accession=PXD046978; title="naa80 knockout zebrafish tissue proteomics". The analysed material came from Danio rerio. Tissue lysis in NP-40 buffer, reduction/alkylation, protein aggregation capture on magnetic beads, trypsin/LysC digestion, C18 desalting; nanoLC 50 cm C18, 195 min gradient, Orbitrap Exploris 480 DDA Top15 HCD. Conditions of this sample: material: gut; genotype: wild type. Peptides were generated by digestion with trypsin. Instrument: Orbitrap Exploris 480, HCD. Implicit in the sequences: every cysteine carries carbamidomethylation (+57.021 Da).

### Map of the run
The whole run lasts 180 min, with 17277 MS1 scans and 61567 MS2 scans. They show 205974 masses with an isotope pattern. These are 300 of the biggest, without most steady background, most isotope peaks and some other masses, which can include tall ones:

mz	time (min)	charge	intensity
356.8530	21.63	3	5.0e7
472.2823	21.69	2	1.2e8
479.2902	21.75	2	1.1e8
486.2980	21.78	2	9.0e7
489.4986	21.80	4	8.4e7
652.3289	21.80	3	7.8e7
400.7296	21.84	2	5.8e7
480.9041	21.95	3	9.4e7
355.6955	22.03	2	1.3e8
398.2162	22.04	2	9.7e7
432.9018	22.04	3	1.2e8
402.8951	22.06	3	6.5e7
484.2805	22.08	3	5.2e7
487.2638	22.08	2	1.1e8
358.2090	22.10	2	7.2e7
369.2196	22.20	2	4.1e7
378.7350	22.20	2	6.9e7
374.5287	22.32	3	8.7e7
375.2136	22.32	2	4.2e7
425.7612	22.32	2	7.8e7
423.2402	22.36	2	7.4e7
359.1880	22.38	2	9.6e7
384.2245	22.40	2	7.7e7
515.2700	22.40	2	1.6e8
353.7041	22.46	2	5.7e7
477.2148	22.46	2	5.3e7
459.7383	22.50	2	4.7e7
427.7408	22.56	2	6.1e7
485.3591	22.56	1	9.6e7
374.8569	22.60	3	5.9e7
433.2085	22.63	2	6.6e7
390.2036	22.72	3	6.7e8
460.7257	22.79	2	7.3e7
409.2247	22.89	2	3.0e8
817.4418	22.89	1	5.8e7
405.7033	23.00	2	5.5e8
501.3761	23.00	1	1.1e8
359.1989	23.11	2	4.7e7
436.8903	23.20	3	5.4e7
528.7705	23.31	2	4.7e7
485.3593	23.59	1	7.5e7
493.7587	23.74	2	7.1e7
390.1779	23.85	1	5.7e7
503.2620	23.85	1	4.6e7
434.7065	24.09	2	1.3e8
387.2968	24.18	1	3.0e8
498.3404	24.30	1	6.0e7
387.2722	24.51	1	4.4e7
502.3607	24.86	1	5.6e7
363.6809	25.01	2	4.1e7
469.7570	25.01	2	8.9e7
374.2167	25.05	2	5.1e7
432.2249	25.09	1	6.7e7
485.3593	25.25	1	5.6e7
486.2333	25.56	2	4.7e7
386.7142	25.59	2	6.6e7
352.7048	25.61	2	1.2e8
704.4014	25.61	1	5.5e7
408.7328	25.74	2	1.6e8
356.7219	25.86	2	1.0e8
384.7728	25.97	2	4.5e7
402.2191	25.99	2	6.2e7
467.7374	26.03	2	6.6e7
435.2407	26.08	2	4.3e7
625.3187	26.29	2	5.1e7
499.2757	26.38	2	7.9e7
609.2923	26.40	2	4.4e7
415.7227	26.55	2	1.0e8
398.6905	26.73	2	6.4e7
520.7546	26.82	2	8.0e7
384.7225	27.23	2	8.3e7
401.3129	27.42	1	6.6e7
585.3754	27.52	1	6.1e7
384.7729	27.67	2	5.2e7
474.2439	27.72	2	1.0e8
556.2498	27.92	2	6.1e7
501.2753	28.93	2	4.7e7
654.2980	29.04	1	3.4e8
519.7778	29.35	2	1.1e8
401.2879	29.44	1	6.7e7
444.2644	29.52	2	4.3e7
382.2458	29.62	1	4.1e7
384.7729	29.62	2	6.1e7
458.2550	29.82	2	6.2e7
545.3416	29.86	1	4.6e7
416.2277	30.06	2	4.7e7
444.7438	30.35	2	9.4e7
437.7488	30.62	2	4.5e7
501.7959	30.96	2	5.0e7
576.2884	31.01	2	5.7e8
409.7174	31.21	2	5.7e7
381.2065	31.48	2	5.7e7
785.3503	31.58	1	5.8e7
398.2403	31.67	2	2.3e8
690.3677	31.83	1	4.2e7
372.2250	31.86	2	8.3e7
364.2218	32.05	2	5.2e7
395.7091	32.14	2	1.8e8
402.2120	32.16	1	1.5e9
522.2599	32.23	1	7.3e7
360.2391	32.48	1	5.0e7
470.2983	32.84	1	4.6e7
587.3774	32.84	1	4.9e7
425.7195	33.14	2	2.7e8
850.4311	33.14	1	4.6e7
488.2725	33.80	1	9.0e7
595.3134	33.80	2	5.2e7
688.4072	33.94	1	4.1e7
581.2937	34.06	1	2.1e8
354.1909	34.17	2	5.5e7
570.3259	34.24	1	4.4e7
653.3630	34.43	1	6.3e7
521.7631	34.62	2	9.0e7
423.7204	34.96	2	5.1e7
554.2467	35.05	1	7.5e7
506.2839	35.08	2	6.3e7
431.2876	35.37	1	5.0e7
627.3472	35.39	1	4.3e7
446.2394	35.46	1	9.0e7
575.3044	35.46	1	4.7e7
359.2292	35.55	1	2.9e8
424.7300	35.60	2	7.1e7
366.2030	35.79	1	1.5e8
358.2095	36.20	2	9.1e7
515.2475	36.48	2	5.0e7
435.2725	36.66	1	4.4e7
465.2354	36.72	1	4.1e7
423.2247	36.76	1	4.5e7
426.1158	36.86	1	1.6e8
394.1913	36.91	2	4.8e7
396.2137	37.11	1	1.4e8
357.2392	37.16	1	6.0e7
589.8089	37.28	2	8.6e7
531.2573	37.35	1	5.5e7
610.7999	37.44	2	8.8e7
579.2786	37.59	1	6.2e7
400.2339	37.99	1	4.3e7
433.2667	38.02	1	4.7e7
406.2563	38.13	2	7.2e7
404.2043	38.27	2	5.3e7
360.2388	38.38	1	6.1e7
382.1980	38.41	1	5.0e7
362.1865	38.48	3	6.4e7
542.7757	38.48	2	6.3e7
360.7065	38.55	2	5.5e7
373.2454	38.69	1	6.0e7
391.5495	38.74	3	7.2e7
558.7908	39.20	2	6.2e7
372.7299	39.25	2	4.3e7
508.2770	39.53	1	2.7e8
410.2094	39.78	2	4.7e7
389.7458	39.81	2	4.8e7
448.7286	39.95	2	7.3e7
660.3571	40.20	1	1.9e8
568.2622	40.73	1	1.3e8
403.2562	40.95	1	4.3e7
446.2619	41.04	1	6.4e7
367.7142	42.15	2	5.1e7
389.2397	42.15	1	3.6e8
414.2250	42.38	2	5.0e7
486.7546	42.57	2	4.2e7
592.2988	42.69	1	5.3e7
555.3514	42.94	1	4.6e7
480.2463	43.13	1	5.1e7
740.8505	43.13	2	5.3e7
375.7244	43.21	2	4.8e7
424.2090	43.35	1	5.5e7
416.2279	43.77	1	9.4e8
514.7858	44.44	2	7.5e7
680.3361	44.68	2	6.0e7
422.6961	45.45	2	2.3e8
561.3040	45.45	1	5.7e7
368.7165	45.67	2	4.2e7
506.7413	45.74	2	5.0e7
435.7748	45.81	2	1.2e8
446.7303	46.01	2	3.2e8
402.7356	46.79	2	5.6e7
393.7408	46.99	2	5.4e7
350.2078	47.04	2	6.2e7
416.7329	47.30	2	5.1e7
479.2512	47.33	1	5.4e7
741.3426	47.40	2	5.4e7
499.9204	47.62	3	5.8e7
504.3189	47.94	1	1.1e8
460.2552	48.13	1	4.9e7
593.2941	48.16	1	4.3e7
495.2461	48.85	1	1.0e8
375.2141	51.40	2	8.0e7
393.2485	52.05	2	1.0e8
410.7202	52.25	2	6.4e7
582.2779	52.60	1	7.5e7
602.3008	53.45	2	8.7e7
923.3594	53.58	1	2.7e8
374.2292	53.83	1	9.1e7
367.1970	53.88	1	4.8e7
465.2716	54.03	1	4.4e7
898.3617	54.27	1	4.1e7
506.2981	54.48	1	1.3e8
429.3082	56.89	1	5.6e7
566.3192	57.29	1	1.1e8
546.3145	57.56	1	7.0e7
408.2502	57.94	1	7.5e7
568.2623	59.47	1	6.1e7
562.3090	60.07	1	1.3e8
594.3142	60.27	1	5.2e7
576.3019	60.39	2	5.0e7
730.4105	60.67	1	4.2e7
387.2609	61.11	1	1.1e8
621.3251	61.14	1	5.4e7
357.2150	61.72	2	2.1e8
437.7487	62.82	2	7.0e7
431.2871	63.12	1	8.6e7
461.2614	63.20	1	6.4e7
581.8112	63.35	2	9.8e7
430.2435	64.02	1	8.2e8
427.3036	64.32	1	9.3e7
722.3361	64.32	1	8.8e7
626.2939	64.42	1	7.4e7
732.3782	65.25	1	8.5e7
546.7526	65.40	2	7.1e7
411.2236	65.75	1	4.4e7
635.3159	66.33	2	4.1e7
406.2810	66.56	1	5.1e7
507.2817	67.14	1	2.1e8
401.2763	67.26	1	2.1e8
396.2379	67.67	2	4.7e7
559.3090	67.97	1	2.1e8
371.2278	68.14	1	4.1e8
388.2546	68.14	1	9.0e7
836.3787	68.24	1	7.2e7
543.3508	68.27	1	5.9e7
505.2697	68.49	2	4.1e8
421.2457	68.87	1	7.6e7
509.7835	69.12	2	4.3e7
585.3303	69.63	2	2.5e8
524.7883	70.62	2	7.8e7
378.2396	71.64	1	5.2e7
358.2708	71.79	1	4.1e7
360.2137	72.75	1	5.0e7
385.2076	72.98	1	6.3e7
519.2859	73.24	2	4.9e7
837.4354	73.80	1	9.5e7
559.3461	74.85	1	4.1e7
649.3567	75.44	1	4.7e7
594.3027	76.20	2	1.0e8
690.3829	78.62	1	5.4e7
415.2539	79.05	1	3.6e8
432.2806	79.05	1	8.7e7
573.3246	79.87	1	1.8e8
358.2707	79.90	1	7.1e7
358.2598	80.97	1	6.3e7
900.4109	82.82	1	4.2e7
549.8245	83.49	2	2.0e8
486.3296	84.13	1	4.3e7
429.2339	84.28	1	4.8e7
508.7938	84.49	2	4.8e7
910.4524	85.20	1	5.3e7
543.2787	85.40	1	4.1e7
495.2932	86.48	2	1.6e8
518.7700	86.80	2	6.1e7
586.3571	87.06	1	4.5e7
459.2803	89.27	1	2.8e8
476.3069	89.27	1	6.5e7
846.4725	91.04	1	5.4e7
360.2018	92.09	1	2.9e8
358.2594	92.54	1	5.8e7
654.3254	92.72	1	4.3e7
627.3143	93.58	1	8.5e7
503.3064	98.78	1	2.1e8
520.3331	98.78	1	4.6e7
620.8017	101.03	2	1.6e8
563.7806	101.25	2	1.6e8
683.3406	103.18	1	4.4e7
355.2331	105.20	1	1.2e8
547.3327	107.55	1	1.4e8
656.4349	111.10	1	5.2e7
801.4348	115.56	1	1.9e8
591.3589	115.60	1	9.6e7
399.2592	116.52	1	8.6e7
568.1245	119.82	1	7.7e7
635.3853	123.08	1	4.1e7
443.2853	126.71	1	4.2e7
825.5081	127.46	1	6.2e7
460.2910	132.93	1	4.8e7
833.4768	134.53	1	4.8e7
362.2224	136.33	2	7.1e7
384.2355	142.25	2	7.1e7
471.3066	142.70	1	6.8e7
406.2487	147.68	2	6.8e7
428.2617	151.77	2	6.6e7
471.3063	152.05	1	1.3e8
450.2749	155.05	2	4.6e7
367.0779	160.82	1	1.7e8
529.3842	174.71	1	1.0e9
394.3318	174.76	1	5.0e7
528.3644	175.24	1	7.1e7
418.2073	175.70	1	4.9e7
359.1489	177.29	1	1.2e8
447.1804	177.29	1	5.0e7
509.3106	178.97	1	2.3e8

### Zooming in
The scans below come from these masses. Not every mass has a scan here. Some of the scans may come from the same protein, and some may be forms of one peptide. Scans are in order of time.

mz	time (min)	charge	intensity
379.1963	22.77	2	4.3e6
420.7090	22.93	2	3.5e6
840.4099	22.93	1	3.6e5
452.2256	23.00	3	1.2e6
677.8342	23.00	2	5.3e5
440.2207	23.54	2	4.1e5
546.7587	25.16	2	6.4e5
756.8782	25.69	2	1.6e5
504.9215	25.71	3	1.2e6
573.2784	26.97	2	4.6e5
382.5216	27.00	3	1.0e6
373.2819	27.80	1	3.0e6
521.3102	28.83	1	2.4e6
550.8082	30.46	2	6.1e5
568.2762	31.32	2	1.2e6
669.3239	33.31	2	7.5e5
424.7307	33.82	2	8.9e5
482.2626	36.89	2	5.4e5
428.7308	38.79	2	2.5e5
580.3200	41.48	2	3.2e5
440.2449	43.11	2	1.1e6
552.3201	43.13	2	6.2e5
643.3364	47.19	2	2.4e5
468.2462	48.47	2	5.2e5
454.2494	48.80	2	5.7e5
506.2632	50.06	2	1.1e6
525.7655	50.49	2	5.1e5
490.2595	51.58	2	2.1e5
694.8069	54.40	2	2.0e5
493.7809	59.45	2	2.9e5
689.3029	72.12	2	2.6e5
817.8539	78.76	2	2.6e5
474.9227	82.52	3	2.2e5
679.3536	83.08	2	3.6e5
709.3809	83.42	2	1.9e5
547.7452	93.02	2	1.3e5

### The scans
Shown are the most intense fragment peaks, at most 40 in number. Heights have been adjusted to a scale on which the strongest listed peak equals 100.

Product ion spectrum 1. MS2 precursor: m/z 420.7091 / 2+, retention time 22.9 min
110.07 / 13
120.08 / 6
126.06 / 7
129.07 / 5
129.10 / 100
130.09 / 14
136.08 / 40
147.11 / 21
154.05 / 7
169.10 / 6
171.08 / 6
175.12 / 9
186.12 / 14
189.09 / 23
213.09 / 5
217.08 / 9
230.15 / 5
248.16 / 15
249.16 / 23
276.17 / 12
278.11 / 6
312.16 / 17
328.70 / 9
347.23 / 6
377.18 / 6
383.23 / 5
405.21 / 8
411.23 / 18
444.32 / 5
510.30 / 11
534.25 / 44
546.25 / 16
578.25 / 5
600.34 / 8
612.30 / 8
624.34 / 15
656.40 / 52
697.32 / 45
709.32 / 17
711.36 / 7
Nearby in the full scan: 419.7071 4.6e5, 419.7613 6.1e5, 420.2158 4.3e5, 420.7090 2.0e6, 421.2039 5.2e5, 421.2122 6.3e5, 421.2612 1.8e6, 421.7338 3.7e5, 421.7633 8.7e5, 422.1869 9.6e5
Proposed peptide: SENYVTK
Probability correct: 99%
Could also be: none found
Protein: Calcium-binding protein 39-like (cab39l, Q5U373)
Ion assignments:
147.11 y1+
248.16 y2+
347.23 y3+
510.30 y4+
624.34 y5+
217.08 b2+
129.10 y1-H2O+
130.09 y1-NH3+
230.15 y2-H2O+
189.09 a2+
377.18 NYV internal
136.08 immonium Y

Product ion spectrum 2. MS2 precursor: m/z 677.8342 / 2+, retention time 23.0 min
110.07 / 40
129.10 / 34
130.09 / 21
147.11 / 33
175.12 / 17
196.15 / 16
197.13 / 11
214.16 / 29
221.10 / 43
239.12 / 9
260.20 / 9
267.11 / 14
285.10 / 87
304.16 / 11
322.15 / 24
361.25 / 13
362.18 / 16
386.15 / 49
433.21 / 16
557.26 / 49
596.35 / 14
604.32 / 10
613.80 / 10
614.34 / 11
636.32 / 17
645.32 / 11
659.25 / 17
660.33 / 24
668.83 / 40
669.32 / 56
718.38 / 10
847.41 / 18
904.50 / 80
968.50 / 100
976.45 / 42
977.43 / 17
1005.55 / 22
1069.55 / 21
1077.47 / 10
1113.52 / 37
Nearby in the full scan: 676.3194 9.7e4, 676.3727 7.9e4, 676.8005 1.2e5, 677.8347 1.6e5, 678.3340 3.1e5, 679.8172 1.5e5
Proposed peptide: QIHEENQDTLK
Probability correct: 99%
Could also be: none found
Protein: Transmembrane protein 208 (tmem208, Q6NYP0)
Ion assignments:
147.11 y1+
260.20 y2+
361.25 y3+
604.32 y5+
718.38 y6+
847.41 y7+
976.45 y8+
1113.52 y9+
557.26 y9++
613.80 y10++
129.10 y1-H2O+
130.09 y1-NH3+
362.18 b3-NH3+
1077.47 b9-H2O+
214.16 a2+
668.83 prec-H2O++
669.32 prec-NH3++
110.07 immonium H

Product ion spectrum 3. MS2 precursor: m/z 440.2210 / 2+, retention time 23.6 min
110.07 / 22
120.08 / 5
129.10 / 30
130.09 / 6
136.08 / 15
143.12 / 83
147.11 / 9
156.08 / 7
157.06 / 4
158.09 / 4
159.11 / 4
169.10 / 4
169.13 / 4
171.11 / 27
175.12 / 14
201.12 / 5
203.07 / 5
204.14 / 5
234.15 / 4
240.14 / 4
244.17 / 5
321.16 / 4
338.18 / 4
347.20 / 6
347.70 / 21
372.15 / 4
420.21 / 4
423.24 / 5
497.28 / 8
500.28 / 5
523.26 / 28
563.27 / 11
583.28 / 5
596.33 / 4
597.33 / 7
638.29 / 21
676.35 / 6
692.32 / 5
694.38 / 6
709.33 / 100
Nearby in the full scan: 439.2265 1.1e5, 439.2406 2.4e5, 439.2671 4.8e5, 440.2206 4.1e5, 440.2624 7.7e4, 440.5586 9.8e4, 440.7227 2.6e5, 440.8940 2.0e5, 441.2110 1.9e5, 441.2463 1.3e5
Proposed peptide: AVADNAYR
Probability correct: 99%
Could also be: none found
Protein: Unconventional myosin-Ic (myo1cb, A0A286Y9H2)
Ion assignments:
175.12 y1+
338.18 y2+
523.26 y4+
638.29 y5+
709.33 y6+
171.11 b2+
158.09 y1-NH3+
321.16 y2-NH3+
143.12 a2+
372.15 ADNA internal
136.08 immonium Y

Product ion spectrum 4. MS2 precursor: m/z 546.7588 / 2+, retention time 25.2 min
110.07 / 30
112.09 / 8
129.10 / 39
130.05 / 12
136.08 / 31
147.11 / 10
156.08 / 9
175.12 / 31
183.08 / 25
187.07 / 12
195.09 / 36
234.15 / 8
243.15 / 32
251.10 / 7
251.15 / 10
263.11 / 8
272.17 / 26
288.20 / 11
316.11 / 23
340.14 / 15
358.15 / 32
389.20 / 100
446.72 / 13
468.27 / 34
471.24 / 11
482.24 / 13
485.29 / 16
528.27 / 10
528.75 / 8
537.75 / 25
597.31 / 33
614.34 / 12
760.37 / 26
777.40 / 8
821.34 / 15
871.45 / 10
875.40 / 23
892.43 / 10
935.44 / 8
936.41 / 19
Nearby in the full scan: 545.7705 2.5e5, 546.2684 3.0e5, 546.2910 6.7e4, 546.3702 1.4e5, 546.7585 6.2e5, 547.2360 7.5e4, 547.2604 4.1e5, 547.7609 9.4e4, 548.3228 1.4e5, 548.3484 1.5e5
Proposed peptide: [Acetyl]-SADYEGRPR
Probability correct: 99%
Could also be: none found
Protein: RNA helicase (eif4a1b, Q7ZU67)
Ion assignments:
175.12 y1+
272.17 y2+
485.29 y4+
243.15 y4++
614.34 y5+
777.40 y6+
389.20 y6++
892.43 y7+
446.72 y7++
482.24 y8++
130.05 b1+
316.11 b3+
821.34 b7+
468.27 y4-NH3+
597.31 y5-NH3+
760.37 y6-NH3+
875.40 y7-NH3+
183.08 b2-H2O+
537.75 prec-H2O++
187.07 AD internal
112.09 immonium R-NH3
136.08 immonium Y

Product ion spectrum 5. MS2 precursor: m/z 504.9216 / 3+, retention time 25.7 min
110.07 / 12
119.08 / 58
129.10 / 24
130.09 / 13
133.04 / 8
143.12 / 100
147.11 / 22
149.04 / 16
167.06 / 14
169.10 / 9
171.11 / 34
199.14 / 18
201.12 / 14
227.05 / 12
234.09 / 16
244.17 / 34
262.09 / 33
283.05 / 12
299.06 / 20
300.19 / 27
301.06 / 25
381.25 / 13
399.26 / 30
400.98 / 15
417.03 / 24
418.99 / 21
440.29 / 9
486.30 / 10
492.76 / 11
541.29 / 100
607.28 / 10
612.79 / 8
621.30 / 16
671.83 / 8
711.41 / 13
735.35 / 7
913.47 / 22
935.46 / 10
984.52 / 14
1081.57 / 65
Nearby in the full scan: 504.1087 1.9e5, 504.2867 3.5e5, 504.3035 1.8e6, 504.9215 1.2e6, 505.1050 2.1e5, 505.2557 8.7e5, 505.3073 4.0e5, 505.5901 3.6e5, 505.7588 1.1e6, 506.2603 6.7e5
Proposed peptide: AVTCPASDHVQTVK
Probability correct: 99%
Could also be: none found
Protein: Unconventional myosin-Ic (myo1cb, A0A286Y9H2)
Ion assignments:
147.11 y1+
711.41 y6+
913.47 y8+
984.52 y9+
492.76 y9++
1081.57 y10+
541.29 y10++
621.30 y11++
671.83 y12++
171.11 b2+
129.10 y1-H2O+
130.09 y1-NH3+
612.79 y11-NH3++
143.12 a2+
244.17 a3+
169.10 PA internal
201.12 VT internal
234.09 TC-CO internal
262.09 TC internal
607.28 PASDHV internal
110.07 immonium H
133.04 immonium C(cam)

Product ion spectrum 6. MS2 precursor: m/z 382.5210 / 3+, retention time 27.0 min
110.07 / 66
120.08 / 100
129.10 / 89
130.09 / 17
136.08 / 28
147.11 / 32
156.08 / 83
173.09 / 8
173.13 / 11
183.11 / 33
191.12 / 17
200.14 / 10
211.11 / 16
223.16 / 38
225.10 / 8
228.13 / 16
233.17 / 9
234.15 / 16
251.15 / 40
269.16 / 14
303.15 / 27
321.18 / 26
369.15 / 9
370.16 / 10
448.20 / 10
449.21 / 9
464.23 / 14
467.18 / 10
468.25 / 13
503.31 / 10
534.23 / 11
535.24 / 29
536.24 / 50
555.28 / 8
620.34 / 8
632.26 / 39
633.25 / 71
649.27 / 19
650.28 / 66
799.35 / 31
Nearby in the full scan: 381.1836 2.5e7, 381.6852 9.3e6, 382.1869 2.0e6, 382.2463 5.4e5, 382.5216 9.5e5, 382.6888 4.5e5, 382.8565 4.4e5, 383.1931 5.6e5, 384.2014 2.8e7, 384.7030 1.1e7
Proposed peptide: AFKDESFSSK
Probability correct: 99%
Could also be: none found
Protein: Unconventional myosin-Ic (myo1cb, A0A286Y9H2)
Ion assignments:
147.11 y1+
234.15 y2+
321.18 y3+
468.25 y4+
555.28 y5+
799.35 y7+
464.23 y8++
129.10 y1-H2O+
130.09 y1-NH3+
191.12 a2+
120.08 immonium F

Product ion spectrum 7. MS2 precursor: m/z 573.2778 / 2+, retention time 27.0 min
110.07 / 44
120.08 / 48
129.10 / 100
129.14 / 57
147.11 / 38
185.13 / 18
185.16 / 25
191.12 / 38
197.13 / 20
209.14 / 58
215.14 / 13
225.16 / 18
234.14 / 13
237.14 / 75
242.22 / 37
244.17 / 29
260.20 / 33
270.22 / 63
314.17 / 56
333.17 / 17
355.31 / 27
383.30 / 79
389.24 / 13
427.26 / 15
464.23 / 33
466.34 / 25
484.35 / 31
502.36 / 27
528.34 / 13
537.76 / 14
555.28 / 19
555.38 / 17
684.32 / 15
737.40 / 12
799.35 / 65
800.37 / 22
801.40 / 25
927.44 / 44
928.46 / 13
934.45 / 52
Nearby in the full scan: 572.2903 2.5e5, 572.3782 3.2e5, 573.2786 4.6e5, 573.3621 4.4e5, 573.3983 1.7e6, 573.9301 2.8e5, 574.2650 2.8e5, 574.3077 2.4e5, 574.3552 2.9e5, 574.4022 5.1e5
The same neutral mass as scan 6, at another charge and at about the same time. The peaks in common include scan 6's y1+, y2+, y5+, y7+ and y8++.
Proposed peptide: AFKDESFSSK
Probability correct: 99%
Could also be: none found
Protein: Unconventional myosin-Ic (myo1cb, A0A286Y9H2)
Ion assignments:
147.11 y1+
234.14 y2+
555.28 y5+
684.32 y6+
799.35 y7+
927.44 y8+
464.23 y8++
537.76 y9++
129.10 y1-H2O+
191.12 a2+
120.08 immonium F

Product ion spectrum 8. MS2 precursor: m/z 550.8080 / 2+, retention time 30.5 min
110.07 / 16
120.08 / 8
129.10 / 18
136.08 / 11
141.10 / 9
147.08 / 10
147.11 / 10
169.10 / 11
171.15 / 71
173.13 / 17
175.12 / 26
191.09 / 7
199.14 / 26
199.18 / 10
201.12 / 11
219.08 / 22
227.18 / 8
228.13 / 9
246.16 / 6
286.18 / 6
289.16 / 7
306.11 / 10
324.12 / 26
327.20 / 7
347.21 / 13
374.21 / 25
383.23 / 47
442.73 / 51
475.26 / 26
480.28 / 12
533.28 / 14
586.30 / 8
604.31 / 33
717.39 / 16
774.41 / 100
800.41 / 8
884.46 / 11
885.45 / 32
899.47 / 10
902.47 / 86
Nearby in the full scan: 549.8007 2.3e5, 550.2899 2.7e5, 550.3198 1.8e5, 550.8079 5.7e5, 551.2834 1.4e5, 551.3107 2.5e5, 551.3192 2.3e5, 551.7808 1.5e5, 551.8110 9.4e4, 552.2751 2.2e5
Proposed peptide: VVQGLEQTAR
Probability correct: 99%
Could also be: none found
Protein: Translin (tsn, Q4V9N1)
Ion assignments:
175.12 y1+
246.16 y2+
347.21 y3+
475.26 y4+
604.31 y5+
717.39 y6+
774.41 y7+
902.47 y8+
199.14 b2+
327.20 b3+
586.30 y5-H2O+
884.46 y8-H2O+
885.45 y8-NH3+
442.73 y8-H2O++
480.28 b5-NH3+
171.15 a2+
228.13 VQ internal

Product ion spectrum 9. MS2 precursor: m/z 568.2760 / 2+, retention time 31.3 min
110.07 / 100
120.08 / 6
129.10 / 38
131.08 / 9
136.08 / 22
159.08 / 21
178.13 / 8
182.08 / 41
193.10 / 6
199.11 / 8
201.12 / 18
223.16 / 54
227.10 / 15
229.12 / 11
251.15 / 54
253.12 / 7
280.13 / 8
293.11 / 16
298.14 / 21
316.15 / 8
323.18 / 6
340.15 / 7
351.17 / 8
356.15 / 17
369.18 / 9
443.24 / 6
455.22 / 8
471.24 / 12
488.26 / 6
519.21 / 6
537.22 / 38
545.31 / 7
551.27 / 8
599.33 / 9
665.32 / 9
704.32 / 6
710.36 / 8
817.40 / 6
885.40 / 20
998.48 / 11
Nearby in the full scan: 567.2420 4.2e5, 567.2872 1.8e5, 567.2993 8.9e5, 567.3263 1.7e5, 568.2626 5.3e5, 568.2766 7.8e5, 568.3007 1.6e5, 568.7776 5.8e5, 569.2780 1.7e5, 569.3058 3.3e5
Proposed peptide: HLGYKPEEY
Probability correct: 98%
Could also be: none found
Protein: Unconventional myosin-Ic (myo1cb, A0A286Y9H2)
Ion assignments:
182.08 y1+
537.22 y4+
665.32 y5+
885.40 y7+
998.48 y8+
251.15 b2+
471.24 b4+
599.33 b5+
293.11 y2-H2O+
519.21 y4-H2O+
223.16 a2+
443.24 a4+
199.11 PE-CO internal
227.10 PE internal
356.15 PEE internal
110.07 immonium H
136.08 immonium Y

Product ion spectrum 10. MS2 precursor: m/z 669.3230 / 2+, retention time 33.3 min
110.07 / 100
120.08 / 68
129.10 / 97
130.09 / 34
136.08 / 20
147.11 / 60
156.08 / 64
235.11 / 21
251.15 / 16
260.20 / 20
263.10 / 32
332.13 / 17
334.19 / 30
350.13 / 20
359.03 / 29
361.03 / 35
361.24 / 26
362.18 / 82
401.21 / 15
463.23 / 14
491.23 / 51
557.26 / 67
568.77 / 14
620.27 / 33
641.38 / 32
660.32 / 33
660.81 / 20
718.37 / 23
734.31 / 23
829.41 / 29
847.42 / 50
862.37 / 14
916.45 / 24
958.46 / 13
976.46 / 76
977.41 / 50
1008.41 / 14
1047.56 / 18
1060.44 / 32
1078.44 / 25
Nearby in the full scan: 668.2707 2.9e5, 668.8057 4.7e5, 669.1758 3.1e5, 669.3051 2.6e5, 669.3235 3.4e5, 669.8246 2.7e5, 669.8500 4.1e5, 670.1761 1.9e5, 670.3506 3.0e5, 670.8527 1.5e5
Compared with scan 2, this peptide measures about 17.02 Da lighter. Recurring here: that scan's y1+, y2+, y3+, y6+, y7+, y8+ and y9++.
Proposed peptide: [Gln->pyro-Glu]-QIHEENQDTLK
Probability correct: 99%
Could also be: none found
Protein: Transmembrane protein 208 (tmem208, Q6NYP0)
Ion assignments:
147.11 y1+
260.20 y2+
361.24 y3+
718.37 y6+
847.42 y7+
976.46 y8+
557.26 y9++
362.18 b3+
491.23 b4+
620.27 b5+
734.31 b6+
862.37 b7+
977.41 b8+
1078.44 b9+
129.10 y1-H2O+
130.09 y1-NH3+
829.41 y7-H2O+
958.46 y8-H2O+
1060.44 b9-H2O+
334.19 a3+
463.23 a4+
660.32 prec-H2O++
660.81 prec-NH3++
251.15 IH internal
110.07 immonium H

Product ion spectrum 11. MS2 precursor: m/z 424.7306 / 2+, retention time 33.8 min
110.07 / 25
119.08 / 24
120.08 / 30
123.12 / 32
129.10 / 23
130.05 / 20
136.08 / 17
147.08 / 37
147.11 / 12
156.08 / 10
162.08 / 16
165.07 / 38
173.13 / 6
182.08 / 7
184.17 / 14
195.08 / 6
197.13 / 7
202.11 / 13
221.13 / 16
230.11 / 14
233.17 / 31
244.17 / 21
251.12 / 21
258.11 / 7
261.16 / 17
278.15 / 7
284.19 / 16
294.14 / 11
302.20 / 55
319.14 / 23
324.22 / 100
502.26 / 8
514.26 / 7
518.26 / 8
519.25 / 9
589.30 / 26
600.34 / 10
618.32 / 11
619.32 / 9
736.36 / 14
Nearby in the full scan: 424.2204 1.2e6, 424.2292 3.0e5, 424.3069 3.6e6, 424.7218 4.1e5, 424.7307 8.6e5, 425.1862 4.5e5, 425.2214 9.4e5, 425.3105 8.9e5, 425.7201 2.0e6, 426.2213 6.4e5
Proposed peptide: TKFPVEQ
Probability correct: 35%
Could also be: TFQDLPK (5%)
Another sequence also explains some of the peaks.
Protein: Translin (tsn, Q4V9N1), if the peptide is right
Ion assignments (best match):
147.08 y1+
619.32 y5+
130.05 y1-NH3+
258.11 y2-H2O+
120.08 immonium F

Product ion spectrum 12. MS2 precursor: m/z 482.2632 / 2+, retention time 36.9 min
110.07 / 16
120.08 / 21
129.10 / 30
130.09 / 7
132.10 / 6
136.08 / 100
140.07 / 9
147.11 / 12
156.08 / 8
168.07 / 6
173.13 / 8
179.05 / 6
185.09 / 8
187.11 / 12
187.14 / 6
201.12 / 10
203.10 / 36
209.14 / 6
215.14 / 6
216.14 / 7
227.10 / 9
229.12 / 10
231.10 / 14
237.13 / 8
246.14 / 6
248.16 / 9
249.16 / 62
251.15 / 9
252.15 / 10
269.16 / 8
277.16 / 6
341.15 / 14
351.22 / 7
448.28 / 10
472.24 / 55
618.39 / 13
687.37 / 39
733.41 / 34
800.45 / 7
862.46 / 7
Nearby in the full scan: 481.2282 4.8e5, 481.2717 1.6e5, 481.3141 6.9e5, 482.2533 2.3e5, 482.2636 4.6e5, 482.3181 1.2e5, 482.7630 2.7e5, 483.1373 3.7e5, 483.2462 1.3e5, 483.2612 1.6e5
Proposed peptide: YISKPENL
Probability correct: 98%
Could also be: none found
Protein: Calcium-binding protein 39-like (cab39l, Q5U373)
Ion assignments:
132.10 y1+
246.14 y2+
472.24 y4+
687.37 y6+
800.45 y7+
277.16 b2+
229.12 y2-NH3+
249.16 a2+
173.13 IS-CO internal
201.12 IS internal
216.14 SK internal
227.10 PE internal
341.15 PEN internal
136.08 immonium Y

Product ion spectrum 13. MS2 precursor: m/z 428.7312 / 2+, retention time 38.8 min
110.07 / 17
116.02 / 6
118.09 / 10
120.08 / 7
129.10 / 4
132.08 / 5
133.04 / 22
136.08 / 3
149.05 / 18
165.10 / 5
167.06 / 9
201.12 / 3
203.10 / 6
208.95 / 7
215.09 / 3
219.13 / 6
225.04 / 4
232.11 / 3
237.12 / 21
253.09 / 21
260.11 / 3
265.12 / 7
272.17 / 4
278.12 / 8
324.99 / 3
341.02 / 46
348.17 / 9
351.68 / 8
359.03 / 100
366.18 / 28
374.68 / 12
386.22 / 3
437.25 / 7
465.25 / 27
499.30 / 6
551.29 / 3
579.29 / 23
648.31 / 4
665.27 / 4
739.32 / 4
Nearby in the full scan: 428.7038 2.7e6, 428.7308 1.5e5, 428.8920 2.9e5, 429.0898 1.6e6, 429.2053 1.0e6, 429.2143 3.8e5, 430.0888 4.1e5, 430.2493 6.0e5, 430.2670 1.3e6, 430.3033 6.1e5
Proposed peptide: EDILNPR
Probability correct: 55%
Could also be: none found
Protein: Drebrin-like protein A isoform X1 (si:dkey-40c11.2, F1QWF1), if the peptide is right
Ion assignments:
272.17 y2+
386.22 y3+
499.30 y4+

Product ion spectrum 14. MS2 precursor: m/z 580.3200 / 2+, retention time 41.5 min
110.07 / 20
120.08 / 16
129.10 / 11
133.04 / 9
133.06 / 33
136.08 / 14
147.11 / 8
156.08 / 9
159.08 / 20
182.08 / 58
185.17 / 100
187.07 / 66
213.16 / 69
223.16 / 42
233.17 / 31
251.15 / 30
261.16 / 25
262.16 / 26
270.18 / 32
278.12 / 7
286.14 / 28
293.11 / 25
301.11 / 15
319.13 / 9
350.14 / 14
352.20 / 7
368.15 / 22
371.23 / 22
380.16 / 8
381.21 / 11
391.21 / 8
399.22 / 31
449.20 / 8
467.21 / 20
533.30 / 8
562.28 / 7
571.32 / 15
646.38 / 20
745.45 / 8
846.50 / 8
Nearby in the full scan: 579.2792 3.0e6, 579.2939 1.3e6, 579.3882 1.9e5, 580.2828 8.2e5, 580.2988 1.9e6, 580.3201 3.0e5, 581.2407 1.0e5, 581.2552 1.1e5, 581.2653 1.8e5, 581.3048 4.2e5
Proposed peptide: QGQTVIDGTLK
Probability correct: 90%
Could also be: none found
Protein: Nuclear pore membrane glycoprotein 210 (nup210, F1QC46)
Ion assignments:
147.11 y1+
533.30 y5+
646.38 y6+
745.45 y7+
846.50 y8+
129.10 y1-H2O+
571.32 prec-H2O++

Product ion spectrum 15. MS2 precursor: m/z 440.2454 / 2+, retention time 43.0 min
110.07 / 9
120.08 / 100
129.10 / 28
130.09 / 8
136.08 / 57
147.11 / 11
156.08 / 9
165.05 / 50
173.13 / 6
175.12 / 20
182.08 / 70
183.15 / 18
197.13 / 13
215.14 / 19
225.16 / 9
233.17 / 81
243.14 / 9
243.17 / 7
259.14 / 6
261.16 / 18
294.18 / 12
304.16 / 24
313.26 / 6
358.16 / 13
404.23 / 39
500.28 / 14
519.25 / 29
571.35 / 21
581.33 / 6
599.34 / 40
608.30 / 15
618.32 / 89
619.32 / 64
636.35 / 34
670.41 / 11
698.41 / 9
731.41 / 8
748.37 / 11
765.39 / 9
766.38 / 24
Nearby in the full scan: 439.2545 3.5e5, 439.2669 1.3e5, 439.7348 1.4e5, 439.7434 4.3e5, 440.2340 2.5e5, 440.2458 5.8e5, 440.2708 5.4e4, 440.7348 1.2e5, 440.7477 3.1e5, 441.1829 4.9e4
Proposed peptide: KIEEVVY
Probability correct: 95%
Could also be: none found
Protein: Translin (tsn, Q4V9N1)
Ion assignments:
182.08 y1+
500.28 b4+
599.34 b5+
698.41 b6+
225.16 b2-NH3+
581.33 b5-H2O+
571.35 a5+
670.41 a6+
358.16 EEV internal
136.08 immonium Y

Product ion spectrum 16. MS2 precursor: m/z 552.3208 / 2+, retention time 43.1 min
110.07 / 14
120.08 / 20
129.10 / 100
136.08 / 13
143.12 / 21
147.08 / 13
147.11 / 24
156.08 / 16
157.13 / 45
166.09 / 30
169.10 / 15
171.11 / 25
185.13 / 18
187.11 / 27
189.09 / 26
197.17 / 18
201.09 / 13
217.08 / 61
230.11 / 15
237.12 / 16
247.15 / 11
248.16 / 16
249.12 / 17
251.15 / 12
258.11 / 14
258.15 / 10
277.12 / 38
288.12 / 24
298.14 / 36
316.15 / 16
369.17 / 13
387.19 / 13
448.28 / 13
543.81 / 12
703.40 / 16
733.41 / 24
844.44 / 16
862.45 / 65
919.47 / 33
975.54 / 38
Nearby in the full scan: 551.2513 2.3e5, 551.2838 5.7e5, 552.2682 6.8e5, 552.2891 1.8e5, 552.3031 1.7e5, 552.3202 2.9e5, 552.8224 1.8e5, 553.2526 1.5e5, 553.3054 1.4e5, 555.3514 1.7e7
Proposed peptide: KIEGLDSLTK
Probability correct: 99%
Could also be: none found
Protein: Protein phosphatase 1 regulatory subunit 7 (ppp1r7, Q32PL1)
Ion assignments:
147.11 y1+
248.16 y2+
448.28 y4+
733.41 y7+
862.45 y8+
975.54 y9+
129.10 y1-H2O+
844.44 y8-H2O+
543.81 prec-NH3++
298.14 LDS-H2O internal
316.15 LDS internal

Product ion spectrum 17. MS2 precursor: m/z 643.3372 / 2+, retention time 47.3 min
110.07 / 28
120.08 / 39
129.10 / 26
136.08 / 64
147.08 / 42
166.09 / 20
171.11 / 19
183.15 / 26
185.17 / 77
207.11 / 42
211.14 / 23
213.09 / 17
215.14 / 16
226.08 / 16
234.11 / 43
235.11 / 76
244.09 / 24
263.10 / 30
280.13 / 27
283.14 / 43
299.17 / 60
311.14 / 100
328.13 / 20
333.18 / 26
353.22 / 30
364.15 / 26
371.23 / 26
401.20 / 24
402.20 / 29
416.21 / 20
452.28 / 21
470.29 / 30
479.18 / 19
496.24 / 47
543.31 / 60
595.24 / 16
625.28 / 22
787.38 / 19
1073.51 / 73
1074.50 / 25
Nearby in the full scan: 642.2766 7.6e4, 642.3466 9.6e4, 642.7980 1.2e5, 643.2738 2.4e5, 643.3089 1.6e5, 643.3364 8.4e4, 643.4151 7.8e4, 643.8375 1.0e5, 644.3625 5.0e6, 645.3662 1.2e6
Proposed peptide: VIGTQEDPLGEK
Probability correct: 85%
Could also be: none found
Protein: phosphatidylinositol-3,4,5-trisphosphate 5-phosphatase (inpp5d, A0A8M9Q0J1)
Ion assignments:
333.18 y3+
543.31 y5+
787.38 y7+
1073.51 y10+
371.23 b4+
129.10 y1-H2O+
353.22 b4-H2O+
185.17 a2+

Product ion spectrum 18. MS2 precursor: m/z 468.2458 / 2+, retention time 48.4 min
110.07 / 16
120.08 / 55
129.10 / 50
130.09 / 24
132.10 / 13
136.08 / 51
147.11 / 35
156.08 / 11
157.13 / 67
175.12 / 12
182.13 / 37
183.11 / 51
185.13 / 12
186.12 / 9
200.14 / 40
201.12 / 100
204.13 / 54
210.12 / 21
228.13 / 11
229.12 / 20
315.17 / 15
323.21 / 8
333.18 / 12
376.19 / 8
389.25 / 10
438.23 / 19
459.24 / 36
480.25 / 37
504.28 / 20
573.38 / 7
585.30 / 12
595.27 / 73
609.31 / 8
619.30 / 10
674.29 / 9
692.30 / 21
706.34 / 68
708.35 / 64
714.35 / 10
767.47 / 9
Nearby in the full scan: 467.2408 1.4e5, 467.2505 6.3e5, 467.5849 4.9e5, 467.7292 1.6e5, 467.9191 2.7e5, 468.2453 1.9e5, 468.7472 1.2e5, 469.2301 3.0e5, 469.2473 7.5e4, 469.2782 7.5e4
Proposed peptide: QVIDFEGK
Probability correct: 99%
Could also be: none found
Protein: Calcium-binding protein 39-like (cab39l, Q5U373)
Ion assignments:
147.11 y1+
204.13 y2+
333.18 y3+
480.25 y4+
595.27 y5+
708.35 y6+
228.13 b2+
129.10 y1-H2O+
130.09 y1-NH3+
186.12 y2-H2O+
315.17 y3-H2O+
210.12 b2-H2O+
323.21 b3-H2O+
438.23 b4-H2O+
585.30 b5-H2O+
714.35 b6-H2O+
200.14 a2+
459.24 prec-H2O++
201.12 ID-CO internal
229.12 ID internal
376.19 IDF internal
120.08 immonium F

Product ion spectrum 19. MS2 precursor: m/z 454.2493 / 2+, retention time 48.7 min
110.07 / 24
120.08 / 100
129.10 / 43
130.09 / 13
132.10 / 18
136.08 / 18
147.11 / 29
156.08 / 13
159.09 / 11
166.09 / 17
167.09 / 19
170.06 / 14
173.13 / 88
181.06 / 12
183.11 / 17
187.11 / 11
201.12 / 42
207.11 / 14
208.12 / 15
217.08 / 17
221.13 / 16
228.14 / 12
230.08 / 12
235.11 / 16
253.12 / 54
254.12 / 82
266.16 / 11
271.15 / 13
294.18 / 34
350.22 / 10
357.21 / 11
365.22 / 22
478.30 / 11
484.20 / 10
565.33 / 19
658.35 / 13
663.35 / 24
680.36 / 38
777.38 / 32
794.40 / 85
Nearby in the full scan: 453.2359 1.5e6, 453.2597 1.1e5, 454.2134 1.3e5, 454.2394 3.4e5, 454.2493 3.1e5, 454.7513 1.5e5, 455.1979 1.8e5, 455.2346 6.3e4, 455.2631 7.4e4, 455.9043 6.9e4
Proposed peptide: INDSLAFK
Probability correct: 99%
Could also be: none found
Protein: Unconventional myosin-Ic (myo1cb, A0A286Y9H2)
Ion assignments:
147.11 y1+
294.18 y2+
365.22 y3+
478.30 y4+
565.33 y5+
680.36 y6+
794.40 y7+
228.14 b2+
129.10 y1-H2O+
130.09 y1-NH3+
777.38 y7-NH3+
120.08 immonium F

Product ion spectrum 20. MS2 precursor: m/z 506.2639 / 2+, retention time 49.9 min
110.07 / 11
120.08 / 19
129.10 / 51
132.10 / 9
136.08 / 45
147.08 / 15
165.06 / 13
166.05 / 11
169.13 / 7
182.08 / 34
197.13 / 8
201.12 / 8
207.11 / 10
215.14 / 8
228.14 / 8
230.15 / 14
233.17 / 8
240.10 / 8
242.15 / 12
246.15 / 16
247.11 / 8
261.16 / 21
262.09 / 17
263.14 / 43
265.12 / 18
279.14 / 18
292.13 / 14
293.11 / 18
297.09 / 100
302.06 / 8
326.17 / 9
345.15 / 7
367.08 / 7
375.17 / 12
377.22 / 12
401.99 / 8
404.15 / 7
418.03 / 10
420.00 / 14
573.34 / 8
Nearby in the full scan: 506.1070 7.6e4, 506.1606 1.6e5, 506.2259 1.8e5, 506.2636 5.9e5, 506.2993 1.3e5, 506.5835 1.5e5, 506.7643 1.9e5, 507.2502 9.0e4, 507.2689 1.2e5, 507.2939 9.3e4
Proposed peptide: TKFPVEQY
Probability correct: 98%
Could also be: none found
Protein: Translin (tsn, Q4V9N1)
Ion assignments:
182.08 y1+
230.15 b2+
377.22 b3+
573.34 b5+
292.13 y2-H2O+
293.11 y2-NH3+
326.17 PVE internal
120.08 immonium F
136.08 immonium Y

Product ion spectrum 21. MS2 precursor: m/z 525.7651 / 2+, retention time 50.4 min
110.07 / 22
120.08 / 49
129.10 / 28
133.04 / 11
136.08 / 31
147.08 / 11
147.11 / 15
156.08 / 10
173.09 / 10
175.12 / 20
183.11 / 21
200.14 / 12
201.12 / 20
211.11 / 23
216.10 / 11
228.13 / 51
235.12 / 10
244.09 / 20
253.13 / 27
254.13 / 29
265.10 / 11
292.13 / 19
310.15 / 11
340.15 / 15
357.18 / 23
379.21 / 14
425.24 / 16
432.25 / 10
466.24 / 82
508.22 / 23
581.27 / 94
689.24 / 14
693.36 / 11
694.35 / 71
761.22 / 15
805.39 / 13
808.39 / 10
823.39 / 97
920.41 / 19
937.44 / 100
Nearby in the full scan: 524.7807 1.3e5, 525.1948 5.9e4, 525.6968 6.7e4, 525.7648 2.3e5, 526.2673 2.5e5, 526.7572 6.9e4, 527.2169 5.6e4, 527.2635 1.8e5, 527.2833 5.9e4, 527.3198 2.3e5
Proposed peptide: INELDSGFR
Probability correct: 99%
Could also be: none found
Protein: Translin (tsn, Q4V9N1)
Ion assignments:
175.12 y1+
379.21 y3+
466.24 y4+
581.27 y5+
694.35 y6+
823.39 y7+
937.44 y8+
228.13 b2+
357.18 b3+
805.39 y7-H2O+
920.41 y8-NH3+
211.11 b2-NH3+
340.15 b3-NH3+
200.14 a2+
216.10 NE-CO internal
244.09 NE internal
120.08 immonium F

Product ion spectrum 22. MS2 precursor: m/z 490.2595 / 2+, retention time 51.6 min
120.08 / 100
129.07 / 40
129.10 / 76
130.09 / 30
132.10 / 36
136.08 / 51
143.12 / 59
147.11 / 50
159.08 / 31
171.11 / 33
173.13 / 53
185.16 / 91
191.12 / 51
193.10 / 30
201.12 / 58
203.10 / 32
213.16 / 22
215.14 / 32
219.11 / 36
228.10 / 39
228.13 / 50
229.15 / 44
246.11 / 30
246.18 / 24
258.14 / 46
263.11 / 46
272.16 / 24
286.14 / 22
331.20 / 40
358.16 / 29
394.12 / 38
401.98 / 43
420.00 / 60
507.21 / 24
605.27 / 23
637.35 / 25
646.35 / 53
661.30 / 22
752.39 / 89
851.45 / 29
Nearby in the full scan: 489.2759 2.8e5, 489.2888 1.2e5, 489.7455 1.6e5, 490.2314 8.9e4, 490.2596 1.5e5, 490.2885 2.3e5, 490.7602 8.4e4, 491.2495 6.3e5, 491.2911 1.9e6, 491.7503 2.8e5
Proposed peptide: GAVDDYIVK
Probability correct: 99%
Could also be: none found
Protein: Arachidonate 12-lipoxygenase (alox12, Q7T2A9)
Ion assignments:
147.11 y1+
246.18 y2+
637.35 y5+
752.39 y6+
851.45 y7+
129.07 b2+
228.13 b3+
129.10 y1-H2O+
130.09 y1-NH3+
229.15 y2-NH3+
286.14 AVD internal
394.12 DDY internal
507.21 DDYI internal
136.08 immonium Y

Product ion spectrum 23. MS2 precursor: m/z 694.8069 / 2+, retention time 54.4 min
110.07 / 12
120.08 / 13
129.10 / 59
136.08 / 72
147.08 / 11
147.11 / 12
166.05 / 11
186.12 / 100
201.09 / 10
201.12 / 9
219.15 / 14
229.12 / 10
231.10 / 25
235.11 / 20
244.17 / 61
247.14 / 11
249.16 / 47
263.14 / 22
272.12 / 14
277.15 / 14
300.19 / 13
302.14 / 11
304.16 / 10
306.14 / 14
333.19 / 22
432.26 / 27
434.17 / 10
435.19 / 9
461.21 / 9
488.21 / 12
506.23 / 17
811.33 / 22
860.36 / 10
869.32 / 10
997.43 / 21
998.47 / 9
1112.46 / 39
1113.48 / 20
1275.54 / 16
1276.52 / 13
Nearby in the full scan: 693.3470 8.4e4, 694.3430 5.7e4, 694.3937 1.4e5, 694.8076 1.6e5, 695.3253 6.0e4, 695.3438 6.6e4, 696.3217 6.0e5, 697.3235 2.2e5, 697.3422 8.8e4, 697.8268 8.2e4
Proposed peptide: IYDSVECYDPK
Probability correct: 99%
Could also be: none found
Protein: Gigaxonin isoform X1 (gan, A0AC58HVJ2)
Ion assignments:
147.11 y1+
244.17 y2+
811.33 y6+
997.43 y8+
1112.46 y9+
1275.54 y10+
277.15 b2+
129.10 y1-H2O+
461.21 b4-H2O+
249.16 a2+
302.14 DSV internal
136.08 immonium Y

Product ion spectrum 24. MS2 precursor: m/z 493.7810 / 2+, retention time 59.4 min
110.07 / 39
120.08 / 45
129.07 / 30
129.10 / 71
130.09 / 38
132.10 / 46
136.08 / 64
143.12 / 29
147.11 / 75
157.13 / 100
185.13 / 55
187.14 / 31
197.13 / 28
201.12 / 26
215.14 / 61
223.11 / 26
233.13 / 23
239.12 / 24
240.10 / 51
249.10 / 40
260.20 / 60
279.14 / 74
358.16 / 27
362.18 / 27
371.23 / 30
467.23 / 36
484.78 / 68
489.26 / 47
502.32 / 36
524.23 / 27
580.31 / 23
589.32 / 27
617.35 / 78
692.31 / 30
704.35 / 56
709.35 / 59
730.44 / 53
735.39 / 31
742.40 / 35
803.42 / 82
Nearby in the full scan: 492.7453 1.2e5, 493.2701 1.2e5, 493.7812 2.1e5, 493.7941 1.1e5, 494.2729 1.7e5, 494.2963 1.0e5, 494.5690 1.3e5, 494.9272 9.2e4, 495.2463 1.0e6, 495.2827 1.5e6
Proposed peptide: QQIDIELK
Probability correct: 99%
Could also be: none found
Protein: RNA helicase (eif4a1b, Q7ZU67)
Ion assignments:
147.11 y1+
260.20 y2+
502.32 y4+
617.35 y5+
730.44 y6+
129.10 y1-H2O+
130.09 y1-NH3+
371.23 y3-H2O+
239.12 b2-H2O+
240.10 b2-NH3+
467.23 b4-H2O+
580.31 b5-H2O+
709.35 b6-H2O+
484.78 prec-H2O++
358.16 DIE internal

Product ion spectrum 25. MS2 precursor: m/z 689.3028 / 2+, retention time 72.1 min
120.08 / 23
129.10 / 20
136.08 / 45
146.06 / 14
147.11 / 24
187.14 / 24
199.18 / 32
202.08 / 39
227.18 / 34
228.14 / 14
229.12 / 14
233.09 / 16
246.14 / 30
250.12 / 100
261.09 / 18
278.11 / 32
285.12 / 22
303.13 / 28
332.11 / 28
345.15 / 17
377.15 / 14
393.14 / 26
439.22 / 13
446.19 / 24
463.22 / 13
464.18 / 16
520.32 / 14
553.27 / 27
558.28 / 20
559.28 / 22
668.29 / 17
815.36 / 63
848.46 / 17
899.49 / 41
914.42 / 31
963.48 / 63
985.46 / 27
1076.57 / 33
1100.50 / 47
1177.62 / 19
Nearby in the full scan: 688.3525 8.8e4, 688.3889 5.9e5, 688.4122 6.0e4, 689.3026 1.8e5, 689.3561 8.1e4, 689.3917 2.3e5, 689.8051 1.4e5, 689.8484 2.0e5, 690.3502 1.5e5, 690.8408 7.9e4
Proposed peptide: NYDAVFDNYEK
Probability correct: 99%
Could also be: none found
Protein: Calcium-binding protein 39-like (cab39l, Q5U373)
Ion assignments:
147.11 y1+
439.22 y3+
553.27 y4+
668.29 y5+
815.36 y6+
914.42 y7+
985.46 y8+
1100.50 y9+
278.11 b2+
393.14 b3+
464.18 b4+
129.10 y1-H2O+
261.09 b2-NH3+
250.12 a2+
377.15 FDN internal
120.08 immonium F
136.08 immonium Y

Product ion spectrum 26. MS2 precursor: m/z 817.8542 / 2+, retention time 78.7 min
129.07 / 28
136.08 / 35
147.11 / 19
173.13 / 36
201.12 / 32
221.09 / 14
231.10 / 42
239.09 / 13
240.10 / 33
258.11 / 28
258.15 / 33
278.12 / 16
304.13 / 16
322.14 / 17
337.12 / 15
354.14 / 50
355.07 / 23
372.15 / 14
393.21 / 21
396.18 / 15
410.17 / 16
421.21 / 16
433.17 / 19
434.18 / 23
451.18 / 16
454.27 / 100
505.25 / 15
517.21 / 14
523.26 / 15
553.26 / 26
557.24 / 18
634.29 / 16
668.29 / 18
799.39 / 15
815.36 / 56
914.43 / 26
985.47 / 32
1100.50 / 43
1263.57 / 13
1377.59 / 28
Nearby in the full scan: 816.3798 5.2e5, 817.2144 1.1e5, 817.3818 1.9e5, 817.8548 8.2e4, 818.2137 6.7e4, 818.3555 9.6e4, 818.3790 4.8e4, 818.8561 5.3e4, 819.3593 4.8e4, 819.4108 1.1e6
Relative to scan 25, this peptide measures about 257.10 Da heavier. The peaks in common include scan 25's y1+, y4+, y5+, y6+, y7+, y8+ and y9+.
Proposed peptide: EQNYDAVFDNYEK
Probability correct: 99%
Could also be: none found
Protein: Calcium-binding protein 39-like (cab39l, Q5U373)
Ion assignments:
147.11 y1+
553.26 y4+
668.29 y5+
815.36 y6+
914.43 y7+
985.47 y8+
1100.50 y9+
1263.57 y10+
1377.59 y11+
258.11 b2+
372.15 b3+
258.15 y2-H2O+
421.21 y3-H2O+
240.10 b2-H2O+
354.14 b3-H2O+
517.21 b4-H2O+
136.08 immonium Y

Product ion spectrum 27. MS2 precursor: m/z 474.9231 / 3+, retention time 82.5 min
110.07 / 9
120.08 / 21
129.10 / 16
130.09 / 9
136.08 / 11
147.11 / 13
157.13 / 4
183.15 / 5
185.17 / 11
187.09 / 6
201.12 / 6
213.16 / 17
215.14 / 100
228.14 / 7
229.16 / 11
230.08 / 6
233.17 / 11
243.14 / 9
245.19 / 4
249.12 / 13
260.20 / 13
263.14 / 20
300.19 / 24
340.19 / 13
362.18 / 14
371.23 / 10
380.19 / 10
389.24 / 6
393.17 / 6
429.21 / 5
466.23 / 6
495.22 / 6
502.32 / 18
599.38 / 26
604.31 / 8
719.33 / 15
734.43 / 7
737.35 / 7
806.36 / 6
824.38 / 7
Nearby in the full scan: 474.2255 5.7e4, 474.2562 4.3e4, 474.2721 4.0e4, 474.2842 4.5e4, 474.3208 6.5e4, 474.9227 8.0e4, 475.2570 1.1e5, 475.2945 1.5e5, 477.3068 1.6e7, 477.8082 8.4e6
Proposed peptide: ELHLEDSPLELK
Probability correct: 99%
Could also be: none found
Protein: Nuclear pore membrane glycoprotein 210 (nup210, F1QC46)
Ion assignments:
147.11 y1+
260.20 y2+
389.24 y3+
502.32 y4+
599.38 y5+
300.19 y5++
243.14 b2+
380.19 b3+
737.35 b6+
824.38 b7+
129.10 y1-H2O+
130.09 y1-NH3+
371.23 y3-H2O+
362.18 b3-H2O+
604.31 b5-H2O+
806.36 b7-H2O+
215.14 a2+
340.19 PLE internal
495.22 HLED internal
110.07 immonium H

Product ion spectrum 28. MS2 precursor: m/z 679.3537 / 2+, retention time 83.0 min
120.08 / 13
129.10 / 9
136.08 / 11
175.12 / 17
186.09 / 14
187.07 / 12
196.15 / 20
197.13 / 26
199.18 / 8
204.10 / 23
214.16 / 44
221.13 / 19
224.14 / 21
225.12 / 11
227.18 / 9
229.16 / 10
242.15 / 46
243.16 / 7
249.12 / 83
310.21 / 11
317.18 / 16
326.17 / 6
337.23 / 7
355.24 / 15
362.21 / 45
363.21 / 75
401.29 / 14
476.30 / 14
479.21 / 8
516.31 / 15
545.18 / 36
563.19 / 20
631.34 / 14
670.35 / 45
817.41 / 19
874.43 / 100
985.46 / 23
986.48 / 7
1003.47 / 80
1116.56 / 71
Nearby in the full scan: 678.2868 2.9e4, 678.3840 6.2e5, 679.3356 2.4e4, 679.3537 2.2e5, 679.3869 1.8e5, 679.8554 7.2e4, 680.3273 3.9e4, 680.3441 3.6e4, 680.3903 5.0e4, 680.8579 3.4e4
Proposed peptide: QLIEGGEDDLLR
Probability correct: 99%
Could also be: none found
Protein: Unconventional myosin-Ic (myo1cb, A0A286Y9H2)
Ion assignments:
175.12 y1+
401.29 y3+
516.31 y4+
631.34 y5+
817.41 y7+
874.43 y8+
1003.47 y9+
1116.56 y10+
242.15 b2+
355.24 b3+
985.46 y9-H2O+
224.14 b2-H2O+
225.12 b2-NH3+
337.23 b3-H2O+
214.16 a2+
670.35 prec-H2O++
187.07 EG internal
199.18 LI-CO internal
227.18 LI internal

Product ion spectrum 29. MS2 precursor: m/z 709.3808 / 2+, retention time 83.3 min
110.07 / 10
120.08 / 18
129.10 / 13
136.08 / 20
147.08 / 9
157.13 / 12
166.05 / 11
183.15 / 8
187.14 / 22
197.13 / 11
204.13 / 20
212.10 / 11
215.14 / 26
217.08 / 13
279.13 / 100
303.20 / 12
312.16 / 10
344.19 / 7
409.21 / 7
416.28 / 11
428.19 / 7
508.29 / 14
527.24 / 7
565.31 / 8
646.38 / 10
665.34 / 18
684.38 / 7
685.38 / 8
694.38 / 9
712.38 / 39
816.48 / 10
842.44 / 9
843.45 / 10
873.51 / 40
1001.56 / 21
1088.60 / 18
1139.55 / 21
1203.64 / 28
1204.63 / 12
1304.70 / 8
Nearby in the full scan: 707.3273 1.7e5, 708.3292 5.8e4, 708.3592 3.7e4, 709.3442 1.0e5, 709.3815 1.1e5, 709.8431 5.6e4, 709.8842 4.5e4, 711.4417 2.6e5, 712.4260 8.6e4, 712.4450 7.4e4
Proposed peptide: LTDSGAGGLTELVGK
Probability correct: 99%
Could also be: none found
Protein: Drebrin-like protein A isoform X1 (si:dkey-40c11.2, F1QWF1)
Ion assignments:
204.13 y2+
303.20 y3+
416.28 y4+
646.38 y6+
816.48 y8+
873.51 y9+
1001.56 y11+
1088.60 y12+
1203.64 y13+
1304.70 y14+
215.14 b2+
129.10 y1-H2O+
197.13 b2-H2O+
312.16 b3-H2O+
527.24 b6-H2O+
187.14 a2+

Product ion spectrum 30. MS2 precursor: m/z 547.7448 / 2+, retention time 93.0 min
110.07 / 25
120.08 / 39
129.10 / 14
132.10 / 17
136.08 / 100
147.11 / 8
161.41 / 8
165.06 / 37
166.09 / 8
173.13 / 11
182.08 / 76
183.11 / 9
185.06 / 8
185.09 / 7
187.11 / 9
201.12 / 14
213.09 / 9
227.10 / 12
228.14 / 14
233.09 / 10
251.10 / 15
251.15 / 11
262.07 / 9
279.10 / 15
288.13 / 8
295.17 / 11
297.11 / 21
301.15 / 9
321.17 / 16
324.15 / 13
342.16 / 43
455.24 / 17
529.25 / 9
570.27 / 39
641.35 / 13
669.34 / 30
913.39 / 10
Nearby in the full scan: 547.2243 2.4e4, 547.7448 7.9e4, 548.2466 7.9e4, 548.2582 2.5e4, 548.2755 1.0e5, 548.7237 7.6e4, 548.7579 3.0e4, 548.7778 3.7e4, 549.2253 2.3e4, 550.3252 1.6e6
Proposed peptide: GFHLDVEDY
Probability correct: 99%
Could also be: none found
Protein: Translin (tsn, Q4V9N1)
Ion assignments:
182.08 y1+
297.11 y2+
342.16 b3+
455.24 b4+
570.27 b5+
669.34 b6+
279.10 y2-H2O+
324.15 b3-H2O+
641.35 a6+
251.15 HL internal
110.07 immonium H
120.08 immonium F
136.08 immonium Y

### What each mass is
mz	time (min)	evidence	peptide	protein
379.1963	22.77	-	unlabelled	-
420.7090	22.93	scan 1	SENYVTK	cab39l
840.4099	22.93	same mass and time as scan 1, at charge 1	SENYVTK	cab39l
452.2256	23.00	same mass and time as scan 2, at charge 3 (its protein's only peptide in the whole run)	QIHEENQDTLK	tmem208 (rests on one peptide)
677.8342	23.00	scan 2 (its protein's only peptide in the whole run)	QIHEENQDTLK	tmem208 (rests on one peptide)
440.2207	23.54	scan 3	AVADNAYR	myo1cb
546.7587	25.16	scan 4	[Acetyl]-SADYEGRPR	eif4a1b
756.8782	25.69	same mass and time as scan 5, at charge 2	AVTCPASDHVQTVK	myo1cb
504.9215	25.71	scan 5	AVTCPASDHVQTVK	myo1cb
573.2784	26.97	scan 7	AFKDESFSSK	myo1cb
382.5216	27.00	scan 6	AFKDESFSSK	myo1cb
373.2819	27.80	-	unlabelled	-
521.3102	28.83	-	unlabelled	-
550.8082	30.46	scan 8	VVQGLEQTAR	tsn
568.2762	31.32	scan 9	HLGYKPEEY	myo1cb
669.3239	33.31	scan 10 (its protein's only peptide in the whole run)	[Gln->pyro-Glu]-QIHEENQDTLK	tmem208 (rests on one peptide)
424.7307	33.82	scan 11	TKFPVEQ (only a guess)	tsn, if the peptide is right
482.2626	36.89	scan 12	YISKPENL	cab39l
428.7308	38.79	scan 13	EDILNPR (uncertain)	si:dkey-40c11.2, if the peptide is right
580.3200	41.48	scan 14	QGQTVIDGTLK	nup210
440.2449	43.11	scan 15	KIEEVVY	tsn
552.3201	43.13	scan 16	KIEGLDSLTK	ppp1r7
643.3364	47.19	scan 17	VIGTQEDPLGEK	inpp5d
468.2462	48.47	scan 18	QVIDFEGK	cab39l
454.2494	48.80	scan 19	INDSLAFK	myo1cb
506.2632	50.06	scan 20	TKFPVEQY	tsn
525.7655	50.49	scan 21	INELDSGFR	tsn
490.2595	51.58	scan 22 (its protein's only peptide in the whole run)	GAVDDYIVK	alox12 (rests on one peptide)
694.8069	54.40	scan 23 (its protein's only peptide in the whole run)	IYDSVECYDPK	gan (rests on one peptide)
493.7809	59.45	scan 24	QQIDIELK	eif4a1b
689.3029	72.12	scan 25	NYDAVFDNYEK	cab39l
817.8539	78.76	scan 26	EQNYDAVFDNYEK	cab39l
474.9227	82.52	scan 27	ELHLEDSPLELK	nup210
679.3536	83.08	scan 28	QLIEGGEDDLLR	myo1cb
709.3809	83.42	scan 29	LTDSGAGGLTELVGK	si:dkey-40c11.2
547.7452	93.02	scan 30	GFHLDVEDY	tsn

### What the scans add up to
- Scans 1, 12, 18, 25 and 26: 5 peptides of Calcium-binding protein 39-like (cab39l, Q5U373). These scans cover residues 84-91, 200-212, 216-222 and 245-252 of its 334 residues.
- Scans 3, 5, 6, 7, 9, 19 and 28: 6 peptides of Unconventional myosin-Ic (myo1cb, A0A286Y9H2). These scans cover residues 125-132, 165-178, 249-260, 404-418 and 706-714 of its 1069 residues.
- Scans 4 and 24: 2 peptides of RNA helicase (eif4a1b, Q7ZU67). These scans cover residues 2-10 and 92-99 of its 406 residues.
- Scans 8, 15, 20, 21 and 30: 5 peptides of Translin (tsn, Q4V9N1). These scans cover residues 27-36, 77-84, 132-140, 174-182 and 204-210 of its 227 residues. Scan 11 may belong here too.
- Scans 14 and 27: 2 peptides of Nuclear pore membrane glycoprotein 210 (nup210, F1QC46). These scans cover residues 122-133 and 411-421 of its 1873 residues.